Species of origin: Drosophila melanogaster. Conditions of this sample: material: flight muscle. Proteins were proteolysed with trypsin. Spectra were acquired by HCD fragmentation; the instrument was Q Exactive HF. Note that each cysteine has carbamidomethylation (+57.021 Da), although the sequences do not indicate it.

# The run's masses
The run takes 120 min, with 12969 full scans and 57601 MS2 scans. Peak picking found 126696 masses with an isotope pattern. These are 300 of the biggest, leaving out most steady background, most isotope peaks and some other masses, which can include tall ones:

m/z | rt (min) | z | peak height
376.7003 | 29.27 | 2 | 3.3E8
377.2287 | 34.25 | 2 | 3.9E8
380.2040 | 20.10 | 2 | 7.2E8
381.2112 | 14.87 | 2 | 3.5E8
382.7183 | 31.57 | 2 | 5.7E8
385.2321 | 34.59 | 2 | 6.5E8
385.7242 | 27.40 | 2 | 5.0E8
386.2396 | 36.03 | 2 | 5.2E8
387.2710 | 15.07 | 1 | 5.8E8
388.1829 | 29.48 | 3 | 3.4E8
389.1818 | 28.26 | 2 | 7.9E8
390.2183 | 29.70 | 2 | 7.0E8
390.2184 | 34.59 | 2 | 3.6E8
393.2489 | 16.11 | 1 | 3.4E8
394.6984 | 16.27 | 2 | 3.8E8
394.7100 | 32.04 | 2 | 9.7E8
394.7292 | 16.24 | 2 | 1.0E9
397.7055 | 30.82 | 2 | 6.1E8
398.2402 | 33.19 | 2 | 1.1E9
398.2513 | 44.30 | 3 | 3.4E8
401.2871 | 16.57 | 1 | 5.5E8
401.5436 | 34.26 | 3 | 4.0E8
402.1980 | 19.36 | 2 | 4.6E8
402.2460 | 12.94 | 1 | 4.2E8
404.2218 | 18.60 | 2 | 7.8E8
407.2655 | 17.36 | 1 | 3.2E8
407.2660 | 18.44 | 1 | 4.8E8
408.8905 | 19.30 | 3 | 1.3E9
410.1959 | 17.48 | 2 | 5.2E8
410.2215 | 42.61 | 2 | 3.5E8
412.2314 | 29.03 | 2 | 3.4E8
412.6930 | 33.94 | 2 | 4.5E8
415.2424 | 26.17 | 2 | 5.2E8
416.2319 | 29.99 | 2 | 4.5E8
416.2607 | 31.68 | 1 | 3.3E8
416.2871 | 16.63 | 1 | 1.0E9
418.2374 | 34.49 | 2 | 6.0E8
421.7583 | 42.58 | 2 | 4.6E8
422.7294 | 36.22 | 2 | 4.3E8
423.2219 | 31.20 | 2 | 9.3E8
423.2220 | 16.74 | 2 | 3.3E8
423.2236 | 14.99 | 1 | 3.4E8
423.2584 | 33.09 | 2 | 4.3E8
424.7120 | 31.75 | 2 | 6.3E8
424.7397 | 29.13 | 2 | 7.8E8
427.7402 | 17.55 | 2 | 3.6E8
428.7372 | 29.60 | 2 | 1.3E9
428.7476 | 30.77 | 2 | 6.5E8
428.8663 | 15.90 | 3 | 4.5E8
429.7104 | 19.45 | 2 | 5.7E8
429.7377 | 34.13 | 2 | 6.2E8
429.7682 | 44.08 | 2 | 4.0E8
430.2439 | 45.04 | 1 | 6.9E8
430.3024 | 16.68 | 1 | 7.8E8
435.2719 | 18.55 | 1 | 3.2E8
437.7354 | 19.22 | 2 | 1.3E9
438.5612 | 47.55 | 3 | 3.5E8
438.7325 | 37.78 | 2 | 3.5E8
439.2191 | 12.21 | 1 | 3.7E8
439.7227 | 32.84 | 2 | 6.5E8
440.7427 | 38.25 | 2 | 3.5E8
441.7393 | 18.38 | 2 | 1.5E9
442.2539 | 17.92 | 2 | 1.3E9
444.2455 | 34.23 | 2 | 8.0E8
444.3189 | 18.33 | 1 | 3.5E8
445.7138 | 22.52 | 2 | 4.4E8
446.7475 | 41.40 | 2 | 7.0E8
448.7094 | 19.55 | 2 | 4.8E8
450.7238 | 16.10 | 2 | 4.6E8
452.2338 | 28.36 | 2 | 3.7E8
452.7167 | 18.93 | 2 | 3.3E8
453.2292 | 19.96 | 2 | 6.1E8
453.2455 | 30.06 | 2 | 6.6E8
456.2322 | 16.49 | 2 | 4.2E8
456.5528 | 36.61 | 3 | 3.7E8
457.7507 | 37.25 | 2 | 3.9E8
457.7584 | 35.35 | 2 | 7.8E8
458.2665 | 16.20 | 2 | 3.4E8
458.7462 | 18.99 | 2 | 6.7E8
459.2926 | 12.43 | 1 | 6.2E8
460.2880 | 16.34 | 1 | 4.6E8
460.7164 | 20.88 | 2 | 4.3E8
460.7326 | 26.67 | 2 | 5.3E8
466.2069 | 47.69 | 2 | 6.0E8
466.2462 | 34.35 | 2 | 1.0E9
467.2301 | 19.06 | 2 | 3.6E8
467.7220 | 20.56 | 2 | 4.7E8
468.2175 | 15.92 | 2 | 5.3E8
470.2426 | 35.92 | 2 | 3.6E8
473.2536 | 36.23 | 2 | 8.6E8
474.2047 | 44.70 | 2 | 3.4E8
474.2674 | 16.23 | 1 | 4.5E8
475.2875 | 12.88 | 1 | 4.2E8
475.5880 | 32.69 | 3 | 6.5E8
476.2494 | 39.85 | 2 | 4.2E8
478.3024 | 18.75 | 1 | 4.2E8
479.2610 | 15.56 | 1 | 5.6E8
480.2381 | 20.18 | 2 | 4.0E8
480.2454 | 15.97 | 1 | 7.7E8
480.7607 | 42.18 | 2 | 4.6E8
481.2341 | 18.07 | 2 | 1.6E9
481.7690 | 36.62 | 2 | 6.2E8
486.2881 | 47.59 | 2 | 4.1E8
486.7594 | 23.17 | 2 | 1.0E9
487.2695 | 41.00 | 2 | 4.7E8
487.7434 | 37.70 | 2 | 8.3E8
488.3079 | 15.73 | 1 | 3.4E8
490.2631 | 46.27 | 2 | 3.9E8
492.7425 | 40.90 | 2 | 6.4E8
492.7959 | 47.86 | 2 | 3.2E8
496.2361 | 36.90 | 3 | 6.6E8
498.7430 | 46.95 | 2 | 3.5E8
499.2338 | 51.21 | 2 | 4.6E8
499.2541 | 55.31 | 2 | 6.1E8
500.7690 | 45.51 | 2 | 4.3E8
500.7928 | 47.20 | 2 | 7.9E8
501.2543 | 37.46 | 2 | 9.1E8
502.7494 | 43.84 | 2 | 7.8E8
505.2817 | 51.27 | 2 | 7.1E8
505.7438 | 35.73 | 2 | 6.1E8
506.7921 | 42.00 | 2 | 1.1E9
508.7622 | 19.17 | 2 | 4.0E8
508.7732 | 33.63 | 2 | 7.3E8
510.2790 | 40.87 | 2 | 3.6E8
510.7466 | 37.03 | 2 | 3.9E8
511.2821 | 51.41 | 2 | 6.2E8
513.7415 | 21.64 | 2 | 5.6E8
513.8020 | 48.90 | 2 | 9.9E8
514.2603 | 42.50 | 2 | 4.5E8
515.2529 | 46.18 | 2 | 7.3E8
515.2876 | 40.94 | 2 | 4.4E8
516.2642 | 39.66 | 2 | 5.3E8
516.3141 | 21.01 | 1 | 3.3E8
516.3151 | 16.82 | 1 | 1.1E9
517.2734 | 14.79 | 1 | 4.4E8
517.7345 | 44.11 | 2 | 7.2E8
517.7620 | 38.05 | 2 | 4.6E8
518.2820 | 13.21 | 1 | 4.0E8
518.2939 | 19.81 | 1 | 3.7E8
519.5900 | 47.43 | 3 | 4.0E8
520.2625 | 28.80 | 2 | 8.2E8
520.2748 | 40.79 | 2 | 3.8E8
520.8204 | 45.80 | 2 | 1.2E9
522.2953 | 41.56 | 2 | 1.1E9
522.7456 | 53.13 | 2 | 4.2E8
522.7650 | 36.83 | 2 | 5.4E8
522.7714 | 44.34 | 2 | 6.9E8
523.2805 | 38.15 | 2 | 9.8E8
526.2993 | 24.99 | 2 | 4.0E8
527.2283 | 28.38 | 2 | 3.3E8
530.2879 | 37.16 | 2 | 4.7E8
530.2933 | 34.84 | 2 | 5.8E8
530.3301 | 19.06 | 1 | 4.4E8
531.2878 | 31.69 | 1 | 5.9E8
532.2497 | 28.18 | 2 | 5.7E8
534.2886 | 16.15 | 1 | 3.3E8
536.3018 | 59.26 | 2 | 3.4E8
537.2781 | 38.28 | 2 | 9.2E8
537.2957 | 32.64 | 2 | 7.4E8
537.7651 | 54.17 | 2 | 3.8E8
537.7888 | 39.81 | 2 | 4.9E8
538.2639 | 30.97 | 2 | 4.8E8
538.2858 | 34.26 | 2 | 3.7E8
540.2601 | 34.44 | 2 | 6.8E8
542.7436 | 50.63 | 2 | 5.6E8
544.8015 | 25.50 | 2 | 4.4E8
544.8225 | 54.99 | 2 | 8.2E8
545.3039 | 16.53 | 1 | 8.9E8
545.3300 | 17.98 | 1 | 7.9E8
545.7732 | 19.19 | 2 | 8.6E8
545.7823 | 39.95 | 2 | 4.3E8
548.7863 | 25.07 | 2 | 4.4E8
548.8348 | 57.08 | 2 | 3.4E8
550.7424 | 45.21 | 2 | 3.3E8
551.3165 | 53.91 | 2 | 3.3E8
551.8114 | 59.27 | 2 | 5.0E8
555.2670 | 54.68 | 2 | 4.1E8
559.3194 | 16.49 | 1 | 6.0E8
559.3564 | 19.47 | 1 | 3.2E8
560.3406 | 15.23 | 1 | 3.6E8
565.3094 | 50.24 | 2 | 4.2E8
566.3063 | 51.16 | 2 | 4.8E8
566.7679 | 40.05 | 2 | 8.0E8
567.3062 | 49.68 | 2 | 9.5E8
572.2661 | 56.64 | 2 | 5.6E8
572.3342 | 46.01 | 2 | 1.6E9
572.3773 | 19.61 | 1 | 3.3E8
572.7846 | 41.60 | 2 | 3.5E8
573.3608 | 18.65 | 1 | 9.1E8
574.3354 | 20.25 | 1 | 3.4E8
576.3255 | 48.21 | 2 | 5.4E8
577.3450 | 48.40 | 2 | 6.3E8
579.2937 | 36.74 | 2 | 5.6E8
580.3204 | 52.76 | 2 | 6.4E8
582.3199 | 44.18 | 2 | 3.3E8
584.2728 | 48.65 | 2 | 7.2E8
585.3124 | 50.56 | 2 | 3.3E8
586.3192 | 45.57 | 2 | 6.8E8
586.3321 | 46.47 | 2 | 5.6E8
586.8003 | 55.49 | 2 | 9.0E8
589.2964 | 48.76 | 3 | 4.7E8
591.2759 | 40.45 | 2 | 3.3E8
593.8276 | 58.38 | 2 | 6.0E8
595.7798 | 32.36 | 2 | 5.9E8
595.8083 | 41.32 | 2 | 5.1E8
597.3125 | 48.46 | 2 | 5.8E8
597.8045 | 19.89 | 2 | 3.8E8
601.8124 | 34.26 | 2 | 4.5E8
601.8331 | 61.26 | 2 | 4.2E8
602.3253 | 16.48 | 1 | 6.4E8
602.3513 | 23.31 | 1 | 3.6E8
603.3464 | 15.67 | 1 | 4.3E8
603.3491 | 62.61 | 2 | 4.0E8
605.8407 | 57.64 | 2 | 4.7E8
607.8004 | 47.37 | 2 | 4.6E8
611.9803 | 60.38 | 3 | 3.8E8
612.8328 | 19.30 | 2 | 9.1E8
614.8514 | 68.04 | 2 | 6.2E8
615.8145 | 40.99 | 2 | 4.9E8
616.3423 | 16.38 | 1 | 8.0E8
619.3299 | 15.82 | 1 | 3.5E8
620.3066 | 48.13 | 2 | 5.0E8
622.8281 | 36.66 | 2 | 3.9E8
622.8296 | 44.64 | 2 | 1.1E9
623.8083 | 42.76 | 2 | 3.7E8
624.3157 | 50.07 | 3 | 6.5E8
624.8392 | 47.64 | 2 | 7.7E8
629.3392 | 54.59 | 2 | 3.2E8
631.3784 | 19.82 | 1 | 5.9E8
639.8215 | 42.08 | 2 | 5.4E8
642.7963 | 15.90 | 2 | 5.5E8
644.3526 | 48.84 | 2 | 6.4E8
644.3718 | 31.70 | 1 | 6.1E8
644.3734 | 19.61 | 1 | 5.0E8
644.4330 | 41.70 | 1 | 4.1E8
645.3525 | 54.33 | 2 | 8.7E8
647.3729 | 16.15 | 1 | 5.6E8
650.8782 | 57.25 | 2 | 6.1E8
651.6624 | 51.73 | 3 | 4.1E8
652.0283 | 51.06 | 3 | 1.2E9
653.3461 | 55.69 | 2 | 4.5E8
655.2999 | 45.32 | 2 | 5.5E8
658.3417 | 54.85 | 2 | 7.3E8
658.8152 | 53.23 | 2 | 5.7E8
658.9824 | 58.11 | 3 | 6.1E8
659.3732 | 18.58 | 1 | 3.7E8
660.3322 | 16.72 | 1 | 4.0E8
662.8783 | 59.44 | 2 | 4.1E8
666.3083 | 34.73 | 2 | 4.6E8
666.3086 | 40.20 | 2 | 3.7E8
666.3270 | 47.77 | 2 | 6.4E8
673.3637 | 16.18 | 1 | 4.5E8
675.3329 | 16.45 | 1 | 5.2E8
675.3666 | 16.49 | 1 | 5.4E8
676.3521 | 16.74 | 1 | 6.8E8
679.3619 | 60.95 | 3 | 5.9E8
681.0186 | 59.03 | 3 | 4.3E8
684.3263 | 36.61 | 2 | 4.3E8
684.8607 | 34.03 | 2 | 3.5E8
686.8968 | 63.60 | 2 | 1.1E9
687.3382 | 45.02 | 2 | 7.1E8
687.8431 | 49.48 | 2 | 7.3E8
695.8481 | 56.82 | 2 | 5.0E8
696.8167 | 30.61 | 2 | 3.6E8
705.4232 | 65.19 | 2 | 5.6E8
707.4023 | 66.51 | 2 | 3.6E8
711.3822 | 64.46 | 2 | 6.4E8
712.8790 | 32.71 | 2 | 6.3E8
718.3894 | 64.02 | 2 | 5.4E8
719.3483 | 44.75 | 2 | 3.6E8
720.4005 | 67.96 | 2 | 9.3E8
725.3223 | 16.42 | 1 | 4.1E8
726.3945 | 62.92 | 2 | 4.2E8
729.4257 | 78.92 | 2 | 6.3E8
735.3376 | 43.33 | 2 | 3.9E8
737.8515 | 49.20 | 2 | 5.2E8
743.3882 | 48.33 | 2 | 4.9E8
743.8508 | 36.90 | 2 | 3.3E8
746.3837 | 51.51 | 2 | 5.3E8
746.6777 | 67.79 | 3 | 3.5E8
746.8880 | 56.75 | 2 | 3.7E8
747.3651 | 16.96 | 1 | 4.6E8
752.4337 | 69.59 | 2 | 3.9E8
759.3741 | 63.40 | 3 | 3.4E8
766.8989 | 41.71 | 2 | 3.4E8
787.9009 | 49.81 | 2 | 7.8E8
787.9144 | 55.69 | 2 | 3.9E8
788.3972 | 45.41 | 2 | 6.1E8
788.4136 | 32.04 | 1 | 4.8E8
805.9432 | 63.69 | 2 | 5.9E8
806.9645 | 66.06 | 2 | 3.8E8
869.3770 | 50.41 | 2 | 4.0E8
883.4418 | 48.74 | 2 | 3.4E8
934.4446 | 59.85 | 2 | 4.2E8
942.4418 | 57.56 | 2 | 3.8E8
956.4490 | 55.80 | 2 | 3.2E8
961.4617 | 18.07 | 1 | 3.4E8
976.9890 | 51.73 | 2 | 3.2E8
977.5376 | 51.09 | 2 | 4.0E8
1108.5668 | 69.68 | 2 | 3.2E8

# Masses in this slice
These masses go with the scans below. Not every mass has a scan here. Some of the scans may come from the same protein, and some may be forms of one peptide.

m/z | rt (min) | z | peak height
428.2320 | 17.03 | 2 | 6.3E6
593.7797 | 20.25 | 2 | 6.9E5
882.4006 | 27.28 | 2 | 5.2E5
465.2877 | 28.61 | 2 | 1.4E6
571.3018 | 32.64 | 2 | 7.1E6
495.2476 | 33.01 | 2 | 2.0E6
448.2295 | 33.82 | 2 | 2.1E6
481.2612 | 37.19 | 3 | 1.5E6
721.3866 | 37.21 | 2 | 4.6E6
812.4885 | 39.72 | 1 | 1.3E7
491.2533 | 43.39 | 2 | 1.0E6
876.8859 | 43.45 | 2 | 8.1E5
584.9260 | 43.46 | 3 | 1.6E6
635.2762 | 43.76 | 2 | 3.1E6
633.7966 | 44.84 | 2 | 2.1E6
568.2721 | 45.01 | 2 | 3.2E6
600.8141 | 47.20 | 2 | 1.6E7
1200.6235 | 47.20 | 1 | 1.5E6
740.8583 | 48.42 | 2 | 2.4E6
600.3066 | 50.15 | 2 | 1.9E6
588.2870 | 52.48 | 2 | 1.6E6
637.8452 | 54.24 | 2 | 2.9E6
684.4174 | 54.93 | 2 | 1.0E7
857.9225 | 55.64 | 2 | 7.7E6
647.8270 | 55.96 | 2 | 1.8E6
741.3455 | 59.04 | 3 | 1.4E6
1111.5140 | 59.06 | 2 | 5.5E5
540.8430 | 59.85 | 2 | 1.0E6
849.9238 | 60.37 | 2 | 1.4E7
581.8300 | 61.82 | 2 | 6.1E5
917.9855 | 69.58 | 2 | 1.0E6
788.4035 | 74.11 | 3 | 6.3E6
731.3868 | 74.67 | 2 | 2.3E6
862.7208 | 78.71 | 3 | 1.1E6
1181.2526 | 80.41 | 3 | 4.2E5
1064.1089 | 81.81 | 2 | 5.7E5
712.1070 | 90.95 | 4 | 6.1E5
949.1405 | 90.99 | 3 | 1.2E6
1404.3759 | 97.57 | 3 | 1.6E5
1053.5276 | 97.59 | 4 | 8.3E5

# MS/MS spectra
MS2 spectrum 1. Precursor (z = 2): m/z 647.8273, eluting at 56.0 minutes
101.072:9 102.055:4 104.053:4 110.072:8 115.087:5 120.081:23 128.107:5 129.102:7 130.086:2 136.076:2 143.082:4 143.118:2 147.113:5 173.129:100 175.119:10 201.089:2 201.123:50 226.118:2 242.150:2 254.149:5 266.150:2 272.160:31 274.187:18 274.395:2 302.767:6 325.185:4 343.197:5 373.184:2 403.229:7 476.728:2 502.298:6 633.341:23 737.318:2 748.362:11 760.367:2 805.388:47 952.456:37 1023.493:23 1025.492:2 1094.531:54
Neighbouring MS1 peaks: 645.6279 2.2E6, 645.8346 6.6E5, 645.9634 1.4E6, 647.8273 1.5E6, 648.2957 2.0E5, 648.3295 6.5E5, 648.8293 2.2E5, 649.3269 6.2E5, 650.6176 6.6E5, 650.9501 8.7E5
Sequence: TVAAFGDMVEVR (0.99)
Marked peaks:
173.129,a(2)
1094.531,y(10)
201.123,b(2)
805.388,y(7)
952.456,y(8)
272.160,b(3)
120.081,immonium F
633.341,y(5)
1023.493,y(9)
274.187,y(2)
748.362,y(6)
175.119,y(1)
403.229,y(3)
502.298,y(4)
343.197,b(4)
115.087,int. AA-CO
254.149,b(3)-H2O
325.185,b(4)-H2O
143.082,int. AA
104.053,immonium M
102.055,immonium E
476.728,y(8)^2+
242.150,int. VAA

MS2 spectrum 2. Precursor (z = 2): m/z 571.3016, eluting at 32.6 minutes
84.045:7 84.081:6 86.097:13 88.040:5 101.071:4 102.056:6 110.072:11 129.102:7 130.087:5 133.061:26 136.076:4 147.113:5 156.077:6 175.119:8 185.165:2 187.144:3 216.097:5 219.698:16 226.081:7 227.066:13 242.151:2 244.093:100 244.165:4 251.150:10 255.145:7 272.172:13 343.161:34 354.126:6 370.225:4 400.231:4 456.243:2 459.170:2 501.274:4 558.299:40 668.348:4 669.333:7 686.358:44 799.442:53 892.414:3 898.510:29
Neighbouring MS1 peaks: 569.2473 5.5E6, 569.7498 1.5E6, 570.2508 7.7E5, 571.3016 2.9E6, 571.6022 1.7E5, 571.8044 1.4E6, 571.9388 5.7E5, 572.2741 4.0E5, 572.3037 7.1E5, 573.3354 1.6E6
Sequence: DQVLQGTQPR (0.99)
Marked peaks:
244.093,b(2)
799.442,y(7)
686.358,y(6)
558.299,y(5)
343.161,b(3)
898.510,y(8)
272.172,y(2)
86.097,immonium L/I
227.066,b(2)-NH3
175.119,y(1)
669.333,y(6)-NH3
226.081,b(2)-H2O
255.145,y(2)-NH3
84.045,immonium Q-NH3
88.040,a(1)
216.097,a(2)
501.274,y(4)
101.071,immonium Q
400.231,y(3)
668.348,y(6)-H2O
242.151,int. LQ
456.243,b(4)

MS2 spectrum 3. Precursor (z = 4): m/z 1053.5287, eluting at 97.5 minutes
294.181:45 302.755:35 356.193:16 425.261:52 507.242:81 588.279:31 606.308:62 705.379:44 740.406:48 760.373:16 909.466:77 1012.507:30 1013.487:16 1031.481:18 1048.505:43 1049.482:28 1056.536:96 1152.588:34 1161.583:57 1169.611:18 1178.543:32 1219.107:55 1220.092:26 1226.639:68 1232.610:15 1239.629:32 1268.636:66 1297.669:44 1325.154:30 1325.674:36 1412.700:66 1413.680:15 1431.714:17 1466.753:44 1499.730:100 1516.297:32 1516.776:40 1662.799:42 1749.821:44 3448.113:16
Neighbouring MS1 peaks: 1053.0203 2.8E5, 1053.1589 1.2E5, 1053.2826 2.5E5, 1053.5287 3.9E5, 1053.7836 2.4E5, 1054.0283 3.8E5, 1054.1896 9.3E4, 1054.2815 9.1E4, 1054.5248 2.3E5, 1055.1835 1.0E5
Sequence: YFTDLFDYLPLTALVDGQIFCLHGGLSPSIDSLDHIR isolated at M+2 (0.90)
Marked peaks:
1268.636,y(23)^2+
1161.583,y(21)^2+
1219.107,y(22)^2+
425.261,y(3)
740.406,y(6)
705.379,y(13)^2+
1466.753,y(14)
1152.588,y(10)
1516.297,y(28)^2+
1239.629,y(11)
1178.543,b(9)
1012.507,y(18)^2+
1325.154,y(24)^2+

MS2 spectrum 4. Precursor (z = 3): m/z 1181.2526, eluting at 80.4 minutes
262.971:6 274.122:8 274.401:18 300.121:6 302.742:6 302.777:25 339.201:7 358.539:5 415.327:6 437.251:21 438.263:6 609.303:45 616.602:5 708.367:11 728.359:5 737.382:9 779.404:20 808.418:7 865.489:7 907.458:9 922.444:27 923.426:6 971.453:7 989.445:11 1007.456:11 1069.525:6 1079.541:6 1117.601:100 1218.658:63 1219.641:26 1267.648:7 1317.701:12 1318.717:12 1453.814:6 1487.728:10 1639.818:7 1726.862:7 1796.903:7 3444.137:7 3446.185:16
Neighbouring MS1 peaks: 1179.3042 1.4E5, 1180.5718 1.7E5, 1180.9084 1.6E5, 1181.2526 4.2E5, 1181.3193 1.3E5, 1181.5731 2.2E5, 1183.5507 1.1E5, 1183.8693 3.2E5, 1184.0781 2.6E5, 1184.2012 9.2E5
Sequence: FDAGETSWLPSDPVLQASSSM[+15.9949]VTPLQAVGDYVR isolated at M+2 (0.85) or other (0.15)
Marked peaks:
1117.601,y(10)
1218.658,y(11)
609.303,y(5)
437.251,y(3)
779.404,y(7)
1317.701,y(12)
1007.456,b(9)
989.445,b(9)-H2O
708.367,y(6)
907.458,y(8)
1796.903,y(17)
339.201,int. PLQ
1069.525,y(30)^3+
300.121,int. PSD

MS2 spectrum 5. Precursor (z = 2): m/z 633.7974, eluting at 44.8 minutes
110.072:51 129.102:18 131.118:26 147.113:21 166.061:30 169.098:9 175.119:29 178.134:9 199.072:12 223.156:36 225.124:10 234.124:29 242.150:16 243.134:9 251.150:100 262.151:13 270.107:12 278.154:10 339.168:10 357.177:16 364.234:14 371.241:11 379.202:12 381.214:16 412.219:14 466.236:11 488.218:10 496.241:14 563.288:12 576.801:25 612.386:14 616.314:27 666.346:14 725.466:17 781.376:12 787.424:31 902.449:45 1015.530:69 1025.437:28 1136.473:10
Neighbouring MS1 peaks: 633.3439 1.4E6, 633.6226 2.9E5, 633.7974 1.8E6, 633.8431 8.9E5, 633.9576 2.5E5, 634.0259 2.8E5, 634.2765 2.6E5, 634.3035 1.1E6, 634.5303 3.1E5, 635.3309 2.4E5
Sequence: LQDEDGIDSFK (0.99)
Marked peaks:
1025.437,y(9)
147.113,y(1)
129.102,y(1)-H2O
381.214,y(3)
357.177,b(3)
242.150,b(2)
496.241,y(4)
666.346,y(6)
781.376,y(7)
1136.473,y(10)-NH3
225.124,b(2)-NH3
339.168,b(3)-H2O
Looks chimeric with: LHLDSGHLFAR (2+, m/z 633.34): y(1) 175.119, b(2) 251.150, b(3) 364.234, y(7) 787.424, y(8) 902.449, y(9) 1015.530

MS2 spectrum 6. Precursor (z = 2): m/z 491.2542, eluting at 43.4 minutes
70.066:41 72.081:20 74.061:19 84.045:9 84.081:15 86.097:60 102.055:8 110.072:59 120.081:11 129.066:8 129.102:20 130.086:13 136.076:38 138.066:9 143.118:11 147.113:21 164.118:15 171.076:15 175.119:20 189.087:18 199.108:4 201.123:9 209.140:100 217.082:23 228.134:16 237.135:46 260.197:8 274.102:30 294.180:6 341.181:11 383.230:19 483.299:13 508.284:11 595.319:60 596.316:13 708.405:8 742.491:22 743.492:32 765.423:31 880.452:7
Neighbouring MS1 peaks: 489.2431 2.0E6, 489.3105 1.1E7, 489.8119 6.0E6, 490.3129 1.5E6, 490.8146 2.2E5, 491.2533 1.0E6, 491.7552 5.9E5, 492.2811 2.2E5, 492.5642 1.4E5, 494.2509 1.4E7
Sequence: TDGISGLYR (0.99)
Marked peaks:
595.319,y(5)
86.097,immonium L/I
136.076,immonium Y
765.423,y(7)
274.102,b(3)
217.082,b(2)
175.119,y(1)
74.061,a(1)
189.087,a(2)
508.284,y(4)
708.405,y(6)
880.452,y(8)

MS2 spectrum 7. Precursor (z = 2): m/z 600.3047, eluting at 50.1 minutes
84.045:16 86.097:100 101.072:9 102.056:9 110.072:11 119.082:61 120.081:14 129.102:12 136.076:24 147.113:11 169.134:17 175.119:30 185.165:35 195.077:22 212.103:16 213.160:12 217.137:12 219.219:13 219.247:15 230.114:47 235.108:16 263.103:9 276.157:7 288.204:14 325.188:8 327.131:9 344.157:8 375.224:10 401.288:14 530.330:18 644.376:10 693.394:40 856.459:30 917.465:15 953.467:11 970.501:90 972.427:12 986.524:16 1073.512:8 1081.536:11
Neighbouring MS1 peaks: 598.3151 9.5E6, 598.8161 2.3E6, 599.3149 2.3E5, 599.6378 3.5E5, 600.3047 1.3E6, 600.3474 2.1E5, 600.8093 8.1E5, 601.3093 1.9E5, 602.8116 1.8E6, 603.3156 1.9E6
Sequence: TQNYYEILR (0.99)
Marked peaks:
86.097,immonium L/I
970.501,y(7)
230.114,b(2)
693.394,y(5)
175.119,y(1)
856.459,y(6)
136.076,immonium Y
530.330,y(4)
84.045,immonium E-H2O
212.103,b(2)-H2O
401.288,y(3)
288.204,y(2)
953.467,y(7)-NH3
1081.536,y(8)-NH3
102.056,immonium E
327.131,b(3)-NH3
101.072,immonium Q
344.157,b(3)

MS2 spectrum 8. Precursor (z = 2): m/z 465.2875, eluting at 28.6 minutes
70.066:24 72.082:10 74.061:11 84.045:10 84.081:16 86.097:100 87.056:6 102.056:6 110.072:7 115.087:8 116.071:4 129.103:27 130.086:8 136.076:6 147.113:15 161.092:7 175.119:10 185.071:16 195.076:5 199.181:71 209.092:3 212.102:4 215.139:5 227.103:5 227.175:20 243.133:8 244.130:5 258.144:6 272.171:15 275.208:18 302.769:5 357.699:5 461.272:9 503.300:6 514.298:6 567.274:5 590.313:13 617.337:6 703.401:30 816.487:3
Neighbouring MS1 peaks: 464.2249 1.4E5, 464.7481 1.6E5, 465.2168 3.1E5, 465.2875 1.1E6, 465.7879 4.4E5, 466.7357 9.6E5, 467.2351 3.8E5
Sequence: LIIEADKK (0.99)
Marked peaks:
86.097,immonium L/I
199.181,a(2)
703.401,y(6)
129.103,y(1)-H2O
227.175,b(2)
275.208,y(2)
84.081,immonium K-NH3
147.113,y(1)
590.313,y(5)
84.045,immonium E-H2O
461.272,y(4)
243.133,int. IE
130.086,y(1)-NH3
102.056,immonium E
244.130,int. DK
215.139,int. IE-CO
816.487,y(7)

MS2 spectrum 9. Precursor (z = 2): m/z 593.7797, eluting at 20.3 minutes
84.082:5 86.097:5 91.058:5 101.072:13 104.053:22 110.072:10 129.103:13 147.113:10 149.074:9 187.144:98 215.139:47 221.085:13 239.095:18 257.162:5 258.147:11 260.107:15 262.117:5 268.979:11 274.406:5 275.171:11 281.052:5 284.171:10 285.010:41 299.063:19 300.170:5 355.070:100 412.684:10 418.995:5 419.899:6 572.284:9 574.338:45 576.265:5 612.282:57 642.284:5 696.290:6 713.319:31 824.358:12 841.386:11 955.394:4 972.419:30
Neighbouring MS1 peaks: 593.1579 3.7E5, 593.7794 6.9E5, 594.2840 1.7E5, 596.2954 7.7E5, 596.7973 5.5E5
Sequence: TLMQADENHK (0.99)
Marked peaks:
187.144,a(2)
215.139,b(2)
713.319,y(6)
972.419,y(8)
104.053,immonium M
260.107,int. MQ
129.103,y(1)-H2O
101.072,immonium Q
824.358,y(7)-NH3
841.386,y(7)
412.684,y(7)-NH3^2+
147.113,y(1)
110.072,immonium H
284.171,y(2)
696.290,y(6)-NH3
642.284,y(5)
84.082,immonium K-NH3
86.097,immonium L/I
955.394,y(8)-NH3

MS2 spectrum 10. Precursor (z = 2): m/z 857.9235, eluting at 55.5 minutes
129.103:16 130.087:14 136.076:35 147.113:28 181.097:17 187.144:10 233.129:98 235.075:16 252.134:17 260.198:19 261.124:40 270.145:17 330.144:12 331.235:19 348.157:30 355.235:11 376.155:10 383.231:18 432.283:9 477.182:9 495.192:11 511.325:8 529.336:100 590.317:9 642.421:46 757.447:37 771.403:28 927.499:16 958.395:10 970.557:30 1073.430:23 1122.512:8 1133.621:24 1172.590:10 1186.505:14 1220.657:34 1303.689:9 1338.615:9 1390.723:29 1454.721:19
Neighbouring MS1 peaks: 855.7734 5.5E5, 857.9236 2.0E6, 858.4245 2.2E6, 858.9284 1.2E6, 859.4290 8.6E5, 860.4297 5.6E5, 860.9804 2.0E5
Sequence: PYSM[+15.9949]SYNVDLPTAIK (0.99)
Marked peaks:
529.336,y(5)
233.129,a(2)
642.421,y(6)
261.124,b(2)
757.447,y(7)
136.076,immonium Y
1220.657,y(11)
348.157,b(3)
970.557,y(9)
1390.723,y(13)-CH4SO
147.113,y(1)
1133.621,y(10)
1073.430,b(9)
1454.721,y(13)
260.198,y(2)
331.235,y(3)
383.231,int. LPTA
252.134,int. PTA-H2O
270.145,int. PTA
129.103,y(1)-H2O
235.075,int. SM[+15.9949]
1186.505,b(10)
130.087,y(1)-NH3
330.144,b(3)-H2O
495.192,b(4)
958.395,b(8)
477.182,b(4)-H2O
432.283,y(4)
1303.689,y(12)-CH4SO
1122.512,b(10)-CH4SO
511.325,y(5)-H2O

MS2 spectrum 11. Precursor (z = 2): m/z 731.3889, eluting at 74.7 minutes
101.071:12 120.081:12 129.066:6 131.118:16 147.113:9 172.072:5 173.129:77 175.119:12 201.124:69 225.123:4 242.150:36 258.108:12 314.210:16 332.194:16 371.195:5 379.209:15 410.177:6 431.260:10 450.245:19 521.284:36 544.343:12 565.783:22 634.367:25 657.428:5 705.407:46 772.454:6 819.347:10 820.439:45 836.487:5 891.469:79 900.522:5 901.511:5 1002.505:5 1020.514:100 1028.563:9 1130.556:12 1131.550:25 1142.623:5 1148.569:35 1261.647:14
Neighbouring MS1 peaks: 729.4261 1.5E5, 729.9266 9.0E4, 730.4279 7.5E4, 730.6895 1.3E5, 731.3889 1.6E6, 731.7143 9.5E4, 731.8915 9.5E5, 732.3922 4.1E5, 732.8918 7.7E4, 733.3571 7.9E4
Sequence: SLLQEADALAAGFR (0.99)
Marked peaks:
1020.514,y(10)
891.469,y(9)
173.129,a(2)
201.124,b(2)
705.407,y(7)
820.439,y(8)
521.284,y(5)
242.150,int. LQ
1148.569,y(11)
1131.550,y(11)-NH3
634.367,y(6)
565.783,y(11)-H2O^2+
450.245,y(4)
314.210,b(3)
379.209,y(3)
1261.647,y(12)
175.119,y(1)
101.071,immonium Q
258.108,int. QE
1130.556,y(11)-H2O
120.081,immonium F
129.066,int. AG
371.195,int. LQE
1002.505,y(10)-H2O

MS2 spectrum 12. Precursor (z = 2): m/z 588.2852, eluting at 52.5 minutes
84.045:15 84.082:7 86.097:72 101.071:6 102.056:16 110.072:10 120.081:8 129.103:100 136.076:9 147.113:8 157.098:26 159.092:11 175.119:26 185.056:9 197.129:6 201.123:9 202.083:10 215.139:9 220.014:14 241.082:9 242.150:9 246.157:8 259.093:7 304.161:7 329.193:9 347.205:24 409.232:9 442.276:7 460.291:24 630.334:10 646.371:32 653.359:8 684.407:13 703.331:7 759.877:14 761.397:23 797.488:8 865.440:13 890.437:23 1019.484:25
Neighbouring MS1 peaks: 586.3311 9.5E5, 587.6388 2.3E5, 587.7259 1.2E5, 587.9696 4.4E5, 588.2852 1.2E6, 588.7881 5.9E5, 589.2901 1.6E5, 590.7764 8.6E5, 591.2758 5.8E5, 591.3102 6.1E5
Sequence: GVEEDWLTAR (0.90)
Marked peaks:
129.103,a(2)
86.097,immonium L/I
646.371,y(5)
157.098,b(2)
175.119,y(1)
1019.484,y(8)
460.291,y(4)
347.205,y(3)
761.397,y(6)
890.437,y(7)
102.056,immonium E
84.045,immonium E-H2O
159.092,immonium W
329.193,y(3)-H2O
241.082,int. EE-H2O
215.139,int. LT
246.157,y(2)
259.093,int. EE
442.276,y(4)-H2O
197.129,int. LT-H2O

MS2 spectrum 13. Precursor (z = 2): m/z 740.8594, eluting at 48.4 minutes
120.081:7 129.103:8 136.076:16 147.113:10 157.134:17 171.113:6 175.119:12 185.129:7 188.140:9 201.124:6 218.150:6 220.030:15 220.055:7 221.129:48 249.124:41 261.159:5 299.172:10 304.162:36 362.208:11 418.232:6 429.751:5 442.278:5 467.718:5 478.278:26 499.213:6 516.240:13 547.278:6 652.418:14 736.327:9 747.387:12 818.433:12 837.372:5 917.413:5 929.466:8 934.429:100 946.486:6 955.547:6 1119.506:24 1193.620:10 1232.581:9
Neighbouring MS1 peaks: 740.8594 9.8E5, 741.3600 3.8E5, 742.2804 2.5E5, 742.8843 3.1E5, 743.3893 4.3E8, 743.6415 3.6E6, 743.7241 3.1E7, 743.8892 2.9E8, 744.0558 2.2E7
Sequence: TFLGQPTGYPDER (0.99)
Marked peaks:
934.429,y(8)
221.129,a(2)
249.124,b(2)
304.162,y(2)
1119.506,y(10)
136.076,immonium Y
516.240,y(4)
175.119,y(1)
362.208,b(3)
299.172,int. LGQ
736.327,y(6)
1232.581,y(11)
120.081,immonium F
171.113,int. LG
499.213,y(4)-NH3
837.372,y(7)
467.718,y(8)^2+
261.159,int. FL

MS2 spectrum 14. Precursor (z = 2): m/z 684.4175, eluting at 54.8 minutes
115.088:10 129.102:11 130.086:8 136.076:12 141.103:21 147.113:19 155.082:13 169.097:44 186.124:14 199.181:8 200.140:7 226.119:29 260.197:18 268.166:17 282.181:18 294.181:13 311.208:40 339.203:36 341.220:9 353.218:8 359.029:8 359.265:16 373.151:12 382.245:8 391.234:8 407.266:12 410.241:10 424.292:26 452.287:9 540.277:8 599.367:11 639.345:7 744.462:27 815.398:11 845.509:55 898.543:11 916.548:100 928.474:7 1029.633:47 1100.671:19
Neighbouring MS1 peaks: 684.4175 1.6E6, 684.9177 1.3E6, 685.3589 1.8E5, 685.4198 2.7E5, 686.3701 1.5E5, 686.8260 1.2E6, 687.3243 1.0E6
Sequence: LGPALATGNTIVLK (0.99)
Marked peaks:
916.548,y(9)
845.509,y(8)
1029.633,y(10)
169.097,int. PA
311.208,a(4)
339.203,b(4)
226.119,int. GPA
744.462,y(7)
424.292,a(5)
141.103,int. PA-CO
147.113,y(1)
1100.671,y(11)
282.181,int. PAL
260.197,y(2)
268.166,b(3)
359.265,y(3)
155.082,int. GP
129.102,y(1)-H2O
599.367,y(12)^2+
898.543,y(9)-H2O
452.287,b(5)
130.086,y(1)-NH3
353.218,int. PALA

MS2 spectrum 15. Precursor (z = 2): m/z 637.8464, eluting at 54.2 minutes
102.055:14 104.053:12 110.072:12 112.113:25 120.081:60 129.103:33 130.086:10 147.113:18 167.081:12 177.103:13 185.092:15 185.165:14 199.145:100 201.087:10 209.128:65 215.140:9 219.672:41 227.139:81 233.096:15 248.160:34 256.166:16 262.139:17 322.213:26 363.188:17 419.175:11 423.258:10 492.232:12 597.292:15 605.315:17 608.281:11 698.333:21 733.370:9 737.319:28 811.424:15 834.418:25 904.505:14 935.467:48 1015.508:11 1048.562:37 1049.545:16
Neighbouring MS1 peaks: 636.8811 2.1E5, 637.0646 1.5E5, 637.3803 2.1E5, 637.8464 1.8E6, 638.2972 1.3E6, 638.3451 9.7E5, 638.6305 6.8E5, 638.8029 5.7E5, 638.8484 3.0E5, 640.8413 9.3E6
Sequence: unknown

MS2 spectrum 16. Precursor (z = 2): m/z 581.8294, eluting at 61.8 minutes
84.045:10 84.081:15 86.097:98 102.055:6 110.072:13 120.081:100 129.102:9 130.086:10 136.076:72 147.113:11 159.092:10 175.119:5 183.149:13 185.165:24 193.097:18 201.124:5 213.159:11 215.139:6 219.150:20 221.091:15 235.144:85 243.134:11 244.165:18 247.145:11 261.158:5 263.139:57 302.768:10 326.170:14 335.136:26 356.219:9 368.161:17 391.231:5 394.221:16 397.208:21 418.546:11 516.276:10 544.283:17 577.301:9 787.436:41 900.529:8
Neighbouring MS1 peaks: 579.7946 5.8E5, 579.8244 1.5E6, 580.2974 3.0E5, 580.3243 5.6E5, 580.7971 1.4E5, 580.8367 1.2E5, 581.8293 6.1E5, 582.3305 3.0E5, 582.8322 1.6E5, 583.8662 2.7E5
Sequence: YVIPIDAFPK (0.99)
Marked peaks:
120.081,immonium F
86.097,immonium L/I
235.144,a(2)
136.076,immonium Y
263.139,b(2)
787.436,y(7)
185.165,int. VI-CO
397.208,int. PIDA
244.165,y(2)
394.221,y(7)^2+
84.081,immonium K-NH3
326.170,int. PID
213.159,int. VI
147.113,y(1)
130.086,y(1)-NH3
129.102,y(1)-H2O
577.301,y(5)
900.529,y(8)
391.231,y(3)

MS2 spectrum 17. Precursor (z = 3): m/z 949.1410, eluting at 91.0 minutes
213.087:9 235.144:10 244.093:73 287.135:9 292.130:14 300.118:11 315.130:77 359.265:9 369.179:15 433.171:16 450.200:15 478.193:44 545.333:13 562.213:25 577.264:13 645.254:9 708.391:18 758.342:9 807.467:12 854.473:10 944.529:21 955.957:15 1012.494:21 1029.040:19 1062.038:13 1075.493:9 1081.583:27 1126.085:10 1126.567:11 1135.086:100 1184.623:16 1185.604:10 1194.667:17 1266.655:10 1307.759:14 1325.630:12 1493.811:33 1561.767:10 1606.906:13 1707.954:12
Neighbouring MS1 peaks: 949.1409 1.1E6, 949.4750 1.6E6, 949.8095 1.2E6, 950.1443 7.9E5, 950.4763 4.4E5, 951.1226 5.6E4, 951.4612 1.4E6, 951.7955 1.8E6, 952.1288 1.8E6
Sequence: DAGAYVPDSFDTLGELIHHVYGELVK (0.99)
Marked peaks:
1135.086,y(20)^2+
315.130,b(4)
244.093,b(3)
478.193,b(5)
1493.811,y(13)
1081.583,y(9)
562.213,int. PDSFD
944.529,y(8)
1029.040,y(18)^2+
708.391,y(6)
1194.667,y(10)
1184.623,y(21)^2+
450.200,a(5)
1307.759,y(11)
292.130,int. GAY
545.333,y(5)
577.264,b(6)
1606.906,y(14)
1707.954,y(15)
807.467,y(7)
1126.567,y(20)-NH3^2+
300.118,int. PDS
854.473,y(15)^2+
1126.085,y(20)-H2O^2+
213.087,int. PD
359.265,y(3)
287.135,a(4)

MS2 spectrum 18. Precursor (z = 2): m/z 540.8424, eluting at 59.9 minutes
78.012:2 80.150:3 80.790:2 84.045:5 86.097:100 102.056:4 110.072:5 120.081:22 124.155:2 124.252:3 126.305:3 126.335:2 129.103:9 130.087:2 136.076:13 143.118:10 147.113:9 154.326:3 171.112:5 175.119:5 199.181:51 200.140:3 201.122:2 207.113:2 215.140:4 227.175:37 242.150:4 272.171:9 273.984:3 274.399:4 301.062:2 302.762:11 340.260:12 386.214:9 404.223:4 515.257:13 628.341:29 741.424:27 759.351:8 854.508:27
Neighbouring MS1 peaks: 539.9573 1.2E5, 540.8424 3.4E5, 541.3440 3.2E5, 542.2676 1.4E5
Sequence: LLLLLENPR (0.99)
Marked peaks:
86.097,immonium L/I
199.181,a(2)
227.175,b(2)
628.341,y(5)
741.424,y(6)
854.508,y(7)
515.257,y(4)
340.260,b(3)
272.171,y(2)
386.214,y(3)
84.045,immonium E-H2O
175.119,y(1)
102.056,immonium E

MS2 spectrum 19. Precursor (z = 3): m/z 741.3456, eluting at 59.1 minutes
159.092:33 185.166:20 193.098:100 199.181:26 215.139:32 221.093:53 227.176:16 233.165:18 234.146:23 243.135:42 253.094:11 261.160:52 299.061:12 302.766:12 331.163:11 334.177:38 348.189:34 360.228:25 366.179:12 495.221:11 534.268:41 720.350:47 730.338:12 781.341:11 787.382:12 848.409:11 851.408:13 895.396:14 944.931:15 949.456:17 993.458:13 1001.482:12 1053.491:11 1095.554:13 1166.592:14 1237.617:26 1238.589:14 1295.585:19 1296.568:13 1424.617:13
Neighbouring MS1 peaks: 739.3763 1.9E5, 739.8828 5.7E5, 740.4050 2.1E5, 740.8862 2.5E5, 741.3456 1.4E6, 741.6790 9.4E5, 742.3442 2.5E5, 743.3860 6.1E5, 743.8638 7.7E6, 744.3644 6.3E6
Sequence: GYLVLDHEGSSDTQWWNSK (0.99)
Marked peaks:
193.098,a(2)
221.093,b(2)
720.350,y(5)
534.268,y(4)
334.177,b(3)
348.189,y(3)
159.092,immonium W
234.146,y(2)
949.456,y(7)
944.931,y(16)^2+
895.396,y(15)^2+
1424.617,y(12)
366.179,int. LDH
1001.482,y(17)^2+
781.341,y(13)^2+
331.163,y(3)-NH3
253.094,int. DH
848.409,y(6)
495.221,int. LDHE

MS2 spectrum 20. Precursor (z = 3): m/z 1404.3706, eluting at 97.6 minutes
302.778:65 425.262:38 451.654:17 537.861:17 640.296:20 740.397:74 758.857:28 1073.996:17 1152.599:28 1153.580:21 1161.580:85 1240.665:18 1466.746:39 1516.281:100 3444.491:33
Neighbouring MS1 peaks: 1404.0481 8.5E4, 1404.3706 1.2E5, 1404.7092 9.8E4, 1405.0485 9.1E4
Sequence: YFTDLFDYLPLTALVDGQIFCLHGGLSPSIDSLDHIR isolated at M+2 (0.60) or other (0.40)
Marked peaks:
1516.281,y(28)^2+
1161.580,y(21)^2+
740.397,y(6)
1466.746,y(14)
425.262,y(3)
1152.599,y(10)
640.296,b(5)

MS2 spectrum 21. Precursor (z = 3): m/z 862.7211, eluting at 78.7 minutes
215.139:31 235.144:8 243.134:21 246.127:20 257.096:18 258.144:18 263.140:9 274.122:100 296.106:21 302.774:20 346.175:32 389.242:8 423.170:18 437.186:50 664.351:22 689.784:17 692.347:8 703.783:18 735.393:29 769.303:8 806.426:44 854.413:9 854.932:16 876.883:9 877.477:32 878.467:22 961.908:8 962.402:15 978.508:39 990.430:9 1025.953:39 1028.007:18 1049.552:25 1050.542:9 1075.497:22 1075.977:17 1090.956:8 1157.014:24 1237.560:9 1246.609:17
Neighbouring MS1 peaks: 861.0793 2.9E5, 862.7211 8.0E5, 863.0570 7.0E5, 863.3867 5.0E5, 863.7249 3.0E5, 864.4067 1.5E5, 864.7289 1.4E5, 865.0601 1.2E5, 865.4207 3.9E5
Sequence: none found

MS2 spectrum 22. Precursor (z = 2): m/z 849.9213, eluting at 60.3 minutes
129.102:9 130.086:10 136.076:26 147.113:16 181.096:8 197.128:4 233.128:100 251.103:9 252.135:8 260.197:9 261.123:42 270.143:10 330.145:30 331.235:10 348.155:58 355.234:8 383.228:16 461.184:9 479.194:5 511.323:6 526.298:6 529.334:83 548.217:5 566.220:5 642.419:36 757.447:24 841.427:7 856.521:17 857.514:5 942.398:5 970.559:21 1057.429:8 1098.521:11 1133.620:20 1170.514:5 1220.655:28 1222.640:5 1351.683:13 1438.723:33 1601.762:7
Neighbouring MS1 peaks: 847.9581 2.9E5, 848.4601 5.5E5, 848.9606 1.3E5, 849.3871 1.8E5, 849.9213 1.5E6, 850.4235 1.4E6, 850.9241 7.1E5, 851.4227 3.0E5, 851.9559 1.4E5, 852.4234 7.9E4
Compared with scan 10, the neutral mass is about 16.00 Da lighter. Shared peaks include that scan's y(2), y(3), y(5), y(6), y(7), y(9), y(10) and y(11). Shifted by that mass: scan 10's b(4) to 479.194, b(8) to 942.398, b(9) to 1057.429, b(10) to 1170.514, y(13) to 1438.723.
Sequence: PYSMSYNVDLPTAIK (0.99)
Marked peaks:
233.128,a(2)
529.334,y(5)
348.155,b(3)
261.123,b(2)
642.419,y(6)
1438.723,y(13)
330.145,b(3)-H2O
1220.655,y(11)
136.076,immonium Y
757.447,y(7)
970.559,y(9)
1133.620,y(10)
856.521,y(8)
147.113,y(1)
383.228,int. LPTA
1351.683,y(12)
130.086,y(1)-NH3
270.143,int. PTA
331.235,y(3)
260.197,y(2)
129.102,y(1)-H2O
251.103,int. YS
461.184,b(4)-H2O
252.135,int. PTA-H2O
1057.429,b(9)
511.323,y(5)-H2O
479.194,b(4)
942.398,b(8)
1170.514,b(10)
548.217,b(5)-H2O

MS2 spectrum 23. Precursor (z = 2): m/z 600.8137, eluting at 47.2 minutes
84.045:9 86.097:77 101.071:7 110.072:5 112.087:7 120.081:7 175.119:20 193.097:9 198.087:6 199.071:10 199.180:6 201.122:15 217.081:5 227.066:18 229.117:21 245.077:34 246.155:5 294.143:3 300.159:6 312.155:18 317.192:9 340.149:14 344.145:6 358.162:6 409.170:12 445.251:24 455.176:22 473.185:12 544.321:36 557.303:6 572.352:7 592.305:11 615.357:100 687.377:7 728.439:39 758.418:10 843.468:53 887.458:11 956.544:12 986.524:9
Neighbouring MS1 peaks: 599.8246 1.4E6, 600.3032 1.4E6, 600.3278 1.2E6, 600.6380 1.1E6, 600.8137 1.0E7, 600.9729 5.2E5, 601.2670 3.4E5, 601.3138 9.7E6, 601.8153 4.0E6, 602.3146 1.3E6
Sequence: EDIDIAVQAAR (0.99)
Marked peaks:
615.357,y(6)
86.097,immonium L/I
843.468,y(8)
728.439,y(7)
544.321,y(5)
245.077,b(2)
445.251,y(4)
455.176,b(4)-H2O
229.117,int. DI
175.119,y(1)
227.066,b(2)-H2O
201.122,int. DI-CO
340.149,b(3)-H2O
473.185,b(4)
956.544,y(9)
592.305,parent-NH3^2+
317.192,y(3)
84.045,immonium E-H2O
112.087,immonium R-NH3
101.071,immonium Q
344.145,int. DID
358.162,b(3)
246.155,y(2)
217.081,a(2)

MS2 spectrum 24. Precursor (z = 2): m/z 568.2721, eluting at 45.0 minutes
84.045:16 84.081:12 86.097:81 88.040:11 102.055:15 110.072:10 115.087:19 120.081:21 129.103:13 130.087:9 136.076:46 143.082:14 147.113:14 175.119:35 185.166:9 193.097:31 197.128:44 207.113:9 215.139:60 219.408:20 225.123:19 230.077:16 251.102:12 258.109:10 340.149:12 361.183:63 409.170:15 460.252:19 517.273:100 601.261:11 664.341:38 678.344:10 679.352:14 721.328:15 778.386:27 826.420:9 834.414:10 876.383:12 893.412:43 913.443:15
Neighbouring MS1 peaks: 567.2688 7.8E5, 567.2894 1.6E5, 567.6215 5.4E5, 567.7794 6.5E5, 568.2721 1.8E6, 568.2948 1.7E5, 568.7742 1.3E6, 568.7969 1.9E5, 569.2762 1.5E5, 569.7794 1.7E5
Sequence: ELDNFGVGER (0.99)
Marked peaks:
517.273,y(5)
86.097,immonium L/I
361.183,y(3)
215.139,a(2)
893.412,y(8)
664.341,y(6)
175.119,y(1)
778.386,y(7)
120.081,immonium F
460.252,y(4)
225.123,b(2)-H2O
230.077,int. DN
84.045,immonium E-H2O
102.055,a(1)
876.383,y(8)-NH3
340.149,b(3)-H2O
601.261,b(5)-H2O
88.040,immonium D

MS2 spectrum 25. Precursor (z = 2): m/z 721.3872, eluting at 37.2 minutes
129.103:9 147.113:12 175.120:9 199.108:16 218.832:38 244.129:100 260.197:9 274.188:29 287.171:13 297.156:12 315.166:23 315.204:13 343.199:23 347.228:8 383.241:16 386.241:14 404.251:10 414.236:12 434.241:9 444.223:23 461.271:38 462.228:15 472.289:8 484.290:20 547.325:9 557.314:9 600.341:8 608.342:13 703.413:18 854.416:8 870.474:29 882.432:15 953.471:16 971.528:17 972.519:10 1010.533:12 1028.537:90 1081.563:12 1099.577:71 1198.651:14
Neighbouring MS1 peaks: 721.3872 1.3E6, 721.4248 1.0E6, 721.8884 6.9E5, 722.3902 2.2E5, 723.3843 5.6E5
Sequence: SGVVAGTGSEITHVK (0.99)
Marked peaks:
244.129,b(3)
1028.537,y(10)
1099.577,y(11)
870.474,y(8)
343.199,b(4)
484.290,y(4)
971.528,y(9)
383.241,y(3)
1198.651,y(12)
386.241,a(5)
315.204,a(4)
1010.533,y(10)-H2O
1081.563,y(11)-H2O
147.113,y(1)
414.236,b(5)
129.103,y(1)-H2O

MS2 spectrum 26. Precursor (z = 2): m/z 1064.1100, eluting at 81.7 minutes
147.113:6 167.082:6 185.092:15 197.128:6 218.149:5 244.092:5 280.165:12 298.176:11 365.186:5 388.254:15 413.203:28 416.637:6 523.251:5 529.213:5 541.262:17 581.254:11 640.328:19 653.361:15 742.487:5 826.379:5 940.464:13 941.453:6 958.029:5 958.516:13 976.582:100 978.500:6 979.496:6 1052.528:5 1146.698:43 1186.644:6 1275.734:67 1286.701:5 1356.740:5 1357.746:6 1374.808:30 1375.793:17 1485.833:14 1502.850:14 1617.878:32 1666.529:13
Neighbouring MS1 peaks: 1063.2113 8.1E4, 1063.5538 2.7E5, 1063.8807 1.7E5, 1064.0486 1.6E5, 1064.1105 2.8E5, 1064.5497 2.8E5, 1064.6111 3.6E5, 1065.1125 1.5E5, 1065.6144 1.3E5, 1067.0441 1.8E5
Sequence: LVPSIDQVEGLPLLTLYTR (0.90)
Marked peaks:
976.582,y(8)
1275.734,y(11)
1146.698,y(10)
1617.878,y(14)
1374.808,y(12)
413.203,int. PSID
640.328,int. PSIDQV
541.262,int. PSIDQ
185.092,int. PS
653.361,y(5)
1502.850,y(13)
1485.833,y(13)-NH3
280.165,int. PSI-H2O
298.176,int. PSI
167.082,int. PS-H2O
1357.746,y(12)-NH3
197.128,int. VP
244.092,int. DQ
958.029,y(17)^2+

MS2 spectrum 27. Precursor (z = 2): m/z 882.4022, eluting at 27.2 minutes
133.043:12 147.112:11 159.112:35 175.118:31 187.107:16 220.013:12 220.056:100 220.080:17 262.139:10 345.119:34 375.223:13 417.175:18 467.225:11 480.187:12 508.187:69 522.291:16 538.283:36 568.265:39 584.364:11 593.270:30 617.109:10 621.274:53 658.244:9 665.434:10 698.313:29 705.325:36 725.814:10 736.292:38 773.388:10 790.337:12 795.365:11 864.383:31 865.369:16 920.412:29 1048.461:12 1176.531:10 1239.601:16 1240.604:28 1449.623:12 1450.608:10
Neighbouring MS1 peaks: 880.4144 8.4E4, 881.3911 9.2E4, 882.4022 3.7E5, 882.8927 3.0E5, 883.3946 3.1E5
Sequence: no peptide assigned

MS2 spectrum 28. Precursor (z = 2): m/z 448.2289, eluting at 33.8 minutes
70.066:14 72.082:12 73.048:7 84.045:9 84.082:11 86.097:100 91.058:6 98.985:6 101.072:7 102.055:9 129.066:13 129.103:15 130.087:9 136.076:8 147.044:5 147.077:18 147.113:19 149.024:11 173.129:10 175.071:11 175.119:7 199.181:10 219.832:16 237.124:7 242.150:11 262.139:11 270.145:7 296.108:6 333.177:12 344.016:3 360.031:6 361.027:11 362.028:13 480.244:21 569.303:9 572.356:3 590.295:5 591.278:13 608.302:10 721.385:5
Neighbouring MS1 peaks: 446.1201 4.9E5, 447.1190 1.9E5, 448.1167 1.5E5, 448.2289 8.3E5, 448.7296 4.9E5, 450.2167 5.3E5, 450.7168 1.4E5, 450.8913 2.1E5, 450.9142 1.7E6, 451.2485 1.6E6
Sequence: SSIQFADK (0.99)
Marked peaks:
86.097,immonium L/I
480.244,y(4)
147.113,y(1)
147.077,a(2)
129.103,y(1)-H2O
591.278,y(5)-NH3
333.177,y(3)
175.071,b(2)
84.082,immonium K-NH3
242.150,int. IQ
262.139,y(2)
608.302,y(5)
130.087,y(1)-NH3
84.045,immonium Q-NH3
270.145,b(3)-H2O
101.072,immonium Q
721.385,y(6)
590.295,y(5)-H2O

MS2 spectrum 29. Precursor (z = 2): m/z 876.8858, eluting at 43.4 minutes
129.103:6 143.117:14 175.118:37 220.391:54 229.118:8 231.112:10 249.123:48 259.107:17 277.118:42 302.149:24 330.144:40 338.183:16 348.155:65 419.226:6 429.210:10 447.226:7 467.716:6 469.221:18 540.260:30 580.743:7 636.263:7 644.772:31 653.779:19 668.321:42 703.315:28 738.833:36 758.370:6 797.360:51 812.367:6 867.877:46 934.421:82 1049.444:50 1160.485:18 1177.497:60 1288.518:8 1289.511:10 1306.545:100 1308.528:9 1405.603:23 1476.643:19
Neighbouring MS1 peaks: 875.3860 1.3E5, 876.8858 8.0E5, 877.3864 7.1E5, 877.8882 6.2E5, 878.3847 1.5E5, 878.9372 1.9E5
Sequence: EFAVEQDHEQAM[+15.9949]FR (0.99)
Marked peaks:
1306.545,y(10)
934.421,y(7)
348.155,b(3)
1177.497,y(9)
797.360,y(6)
1049.444,y(8)
249.123,a(2)
867.877,parent-H2O^2+
277.118,b(2)
668.321,y(5)
330.144,b(3)-H2O
175.118,y(1)
738.833,y(12)^2+
644.772,y(10)-H2O^2+
540.260,y(4)
703.315,y(11)^2+
1405.603,y(11)
1476.643,y(12)
653.779,y(10)^2+
469.221,y(3)
1160.485,y(9)-NH3
259.107,b(2)-H2O
1289.511,y(10)-NH3
429.210,b(4)-H2O
229.118,int. VE
1288.518,y(10)-H2O
447.226,b(4)
580.743,y(9)-NH3^2+
467.716,y(7)^2+
419.226,a(4)
812.367,y(13)^2+

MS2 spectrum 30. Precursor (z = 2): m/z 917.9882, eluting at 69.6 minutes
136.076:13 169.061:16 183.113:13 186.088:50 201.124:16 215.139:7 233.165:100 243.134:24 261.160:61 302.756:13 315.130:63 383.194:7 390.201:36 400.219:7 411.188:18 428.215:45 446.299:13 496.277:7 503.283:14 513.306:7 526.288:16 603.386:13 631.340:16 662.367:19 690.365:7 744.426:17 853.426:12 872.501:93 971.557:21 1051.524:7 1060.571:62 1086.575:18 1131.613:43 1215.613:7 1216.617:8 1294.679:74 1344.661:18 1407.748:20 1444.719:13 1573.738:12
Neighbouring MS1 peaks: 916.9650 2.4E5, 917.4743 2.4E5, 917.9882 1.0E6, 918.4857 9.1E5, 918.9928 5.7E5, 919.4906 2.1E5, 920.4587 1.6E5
Sequence: GQELIYAGMPISEVLSK (0.99)
Marked peaks:
872.501,y(8)
1294.679,y(12)
315.130,b(3)
1060.571,y(10)
186.088,b(2)
428.215,b(4)
1131.613,y(11)
243.134,int. EL
1407.748,y(13)
662.367,y(6)
411.188,b(4)-NH3
526.288,int. PISEV
201.124,int. IS
169.061,b(2)-NH3
446.299,y(4)
183.113,int. IS-H2O
136.076,immonium Y
400.219,a(4)
215.139,int. EL-CO

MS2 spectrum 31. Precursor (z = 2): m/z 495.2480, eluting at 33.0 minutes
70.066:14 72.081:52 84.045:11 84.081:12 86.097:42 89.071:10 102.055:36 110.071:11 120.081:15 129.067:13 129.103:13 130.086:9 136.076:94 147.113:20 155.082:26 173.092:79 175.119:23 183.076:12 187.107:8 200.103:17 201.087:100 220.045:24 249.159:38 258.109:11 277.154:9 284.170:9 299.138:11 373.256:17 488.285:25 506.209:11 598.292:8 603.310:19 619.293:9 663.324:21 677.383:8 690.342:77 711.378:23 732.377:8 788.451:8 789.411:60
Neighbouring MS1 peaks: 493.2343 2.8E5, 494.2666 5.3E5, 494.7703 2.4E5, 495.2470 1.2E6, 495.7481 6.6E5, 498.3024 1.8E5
Sequence: AEVSDDVVR (0.99)
Marked peaks:
201.087,b(2)
173.092,a(2)
690.342,y(6)
789.411,y(7)
72.081,immonium V
102.055,immonium E
488.285,y(4)
175.119,y(1)
603.310,y(5)
373.256,y(3)
183.076,b(2)-H2O
84.045,immonium E-H2O
187.107,int. VS

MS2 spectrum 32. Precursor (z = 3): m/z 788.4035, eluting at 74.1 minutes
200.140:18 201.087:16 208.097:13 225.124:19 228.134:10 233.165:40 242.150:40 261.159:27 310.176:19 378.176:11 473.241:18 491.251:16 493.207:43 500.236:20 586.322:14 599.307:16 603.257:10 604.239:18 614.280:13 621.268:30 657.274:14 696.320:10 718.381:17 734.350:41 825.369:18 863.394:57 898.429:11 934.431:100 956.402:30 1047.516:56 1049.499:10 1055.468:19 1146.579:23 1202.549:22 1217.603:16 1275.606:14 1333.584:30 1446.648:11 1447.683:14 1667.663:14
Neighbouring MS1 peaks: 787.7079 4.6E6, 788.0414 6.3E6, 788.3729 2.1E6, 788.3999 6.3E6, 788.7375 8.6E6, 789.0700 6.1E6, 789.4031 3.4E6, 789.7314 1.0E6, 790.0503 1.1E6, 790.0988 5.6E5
Sequence: IFETINPTTAEVIAEIQCADK (0.90)
Marked peaks:
934.431,y(8)
863.394,y(7)
1047.516,y(9)
493.207,y(4)
734.350,y(6)
233.165,a(2)
621.268,y(5)
261.159,b(2)
1146.579,y(10)
500.236,int. PTTAE
473.241,b(4)-H2O
604.239,y(5)-NH3
200.140,int. IN-CO
718.381,b(6)
1217.603,b(11)
599.307,int. PTTAEV
201.087,int. AE
491.251,b(4)
586.322,b(5)-H2O
603.257,y(5)-H2O
228.134,int. IN
Looks chimeric with: LQQFFNHIMFVMEQEEYK (3+, m/z 787.71): b(2) 242.150, y(2) 310.176, y(5) 696.320, y(7) 956.402, y(8) 1055.468, y(10) 1333.584

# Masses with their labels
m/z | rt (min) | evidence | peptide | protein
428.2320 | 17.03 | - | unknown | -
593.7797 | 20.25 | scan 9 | TLMQADENHK | SD08189p (Q9VB24)
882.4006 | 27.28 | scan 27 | unknown | -
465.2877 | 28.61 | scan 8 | LIIEADKK | Acly
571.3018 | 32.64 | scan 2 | DQVLQGTQPR | tobi
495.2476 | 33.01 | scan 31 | AEVSDDVVR | tobi
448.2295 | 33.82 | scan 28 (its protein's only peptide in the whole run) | SSIQFADK | GatC (rests on one peptide)
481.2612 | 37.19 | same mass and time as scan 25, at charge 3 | SGVVAGTGSEITHVK | tobi
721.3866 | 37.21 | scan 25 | SGVVAGTGSEITHVK | tobi
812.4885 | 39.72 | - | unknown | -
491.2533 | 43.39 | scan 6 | TDGISGLYR | SD08189p (Q9VB24)
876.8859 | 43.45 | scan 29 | EFAVEQDHEQAM[+15.9949]FR | AT20781p (Q8T427)
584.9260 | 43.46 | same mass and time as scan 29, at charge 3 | EFAVEQDHEQAM[+15.9949]FR | AT20781p (Q8T427)
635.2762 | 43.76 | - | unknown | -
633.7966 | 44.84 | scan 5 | LQDEDGIDSFK | tobi
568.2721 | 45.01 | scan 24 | ELDNFGVGER | tobi
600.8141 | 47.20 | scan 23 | EDIDIAVQAAR | aldehyde dehydrogenase (NAD(+)) (Q4QPQ0)
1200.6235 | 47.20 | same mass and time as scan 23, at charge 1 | EDIDIAVQAAR | aldehyde dehydrogenase (NAD(+)) (Q4QPQ0)
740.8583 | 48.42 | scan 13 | TFLGQPTGYPDER | tobi
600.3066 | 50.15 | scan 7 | TQNYYEILR | Acsf2
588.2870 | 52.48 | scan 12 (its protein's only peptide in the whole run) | GVEEDWLTAR | LD12305p (Q9VGA3) (rests on one peptide)
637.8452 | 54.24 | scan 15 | unknown | -
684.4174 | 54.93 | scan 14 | LGPALATGNTIVLK | aldehyde dehydrogenase (NAD(+)) (Q4QPQ0)
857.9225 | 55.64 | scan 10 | PYSM[+15.9949]SYNVDLPTAIK | aldehyde dehydrogenase (NAD(+)) (Q4QPQ0)
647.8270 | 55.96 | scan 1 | TVAAFGDMVEVR | tobi
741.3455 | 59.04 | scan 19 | GYLVLDHEGSSDTQWWNSK | tobi
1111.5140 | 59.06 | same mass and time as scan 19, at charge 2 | GYLVLDHEGSSDTQWWNSK | tobi
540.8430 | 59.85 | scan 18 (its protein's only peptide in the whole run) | LLLLLENPR | SmydA-7 (rests on one peptide)
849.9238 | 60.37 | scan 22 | PYSMSYNVDLPTAIK | aldehyde dehydrogenase (NAD(+)) (Q4QPQ0)
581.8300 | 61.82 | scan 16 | YVIPIDAFPK | Acsf2
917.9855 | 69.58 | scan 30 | GQELIYAGMPISEVLSK | Acly
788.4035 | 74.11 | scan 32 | IFETINPTTAEVIAEIQCADK | aldehyde dehydrogenase (NAD(+)) (Q4QPQ0)
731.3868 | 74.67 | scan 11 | SLLQEADALAAGFR | Acsf2
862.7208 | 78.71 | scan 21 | unknown | -
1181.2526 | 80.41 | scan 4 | FDAGETSWLPSDPVLQASSSM[+15.9949]VTPLQAVGDYVR isolated at M+2 | tobi
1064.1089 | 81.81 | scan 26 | LVPSIDQVEGLPLLTLYTR | AT20781p (Q8T427)
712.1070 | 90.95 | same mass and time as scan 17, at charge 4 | DAGAYVPDSFDTLGELIHHVYGELVK | Acly
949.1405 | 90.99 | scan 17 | DAGAYVPDSFDTLGELIHHVYGELVK | Acly
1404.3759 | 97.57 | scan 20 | YFTDLFDYLPLTALVDGQIFCLHGGLSPSIDSLDHIR isolated at M+2 (uncertain) | mts, if the peptide is right
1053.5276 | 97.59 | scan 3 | YFTDLFDYLPLTALVDGQIFCLHGGLSPSIDSLDHIR isolated at M+2 | mts

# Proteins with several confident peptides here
- Scans 1, 2, 4, 5, 13, 19, 24, 25 and 31: 9 peptides of RE74917p (tobi, Q9VBR6). These scans cover residues 95-109, 113-122, 161-170, 240-252, 267-275, 351-369 and 394-449 of its 657 residues.
- Scans 6 and 9: 2 peptides of SD08189p (Dmel\CG5646, Q9VB24). These scans cover residues 156-164 and 237-246 of its 303 residues.
- Scans 7, 11 and 16: 3 peptides of Medium-chain acyl-CoA ligase ACSF2, mitochondrial (Acsf2, Q9VMR6). These scans cover residues 79-92, 158-166 and 557-566 of its 593 residues.
- Scans 8, 17 and 30: 3 peptides of ATP-citrate synthase (Acly, E2QCF1). These scans cover residues 604-611, 776-801 and 844-860 of its 1095 residues.
- Scans 10, 14, 22, 23 and 32: 4 peptides of aldehyde dehydrogenase (NAD(+)) (Q4QPQ0). These scans cover residues 99-130, 176-190 and 242-255 of its 563 residues.
- Scans 26 and 29: 2 peptides of AT20781p (CG9147, Q8T427). These scans cover residues 204-217 and 301-319 of its 391 residues.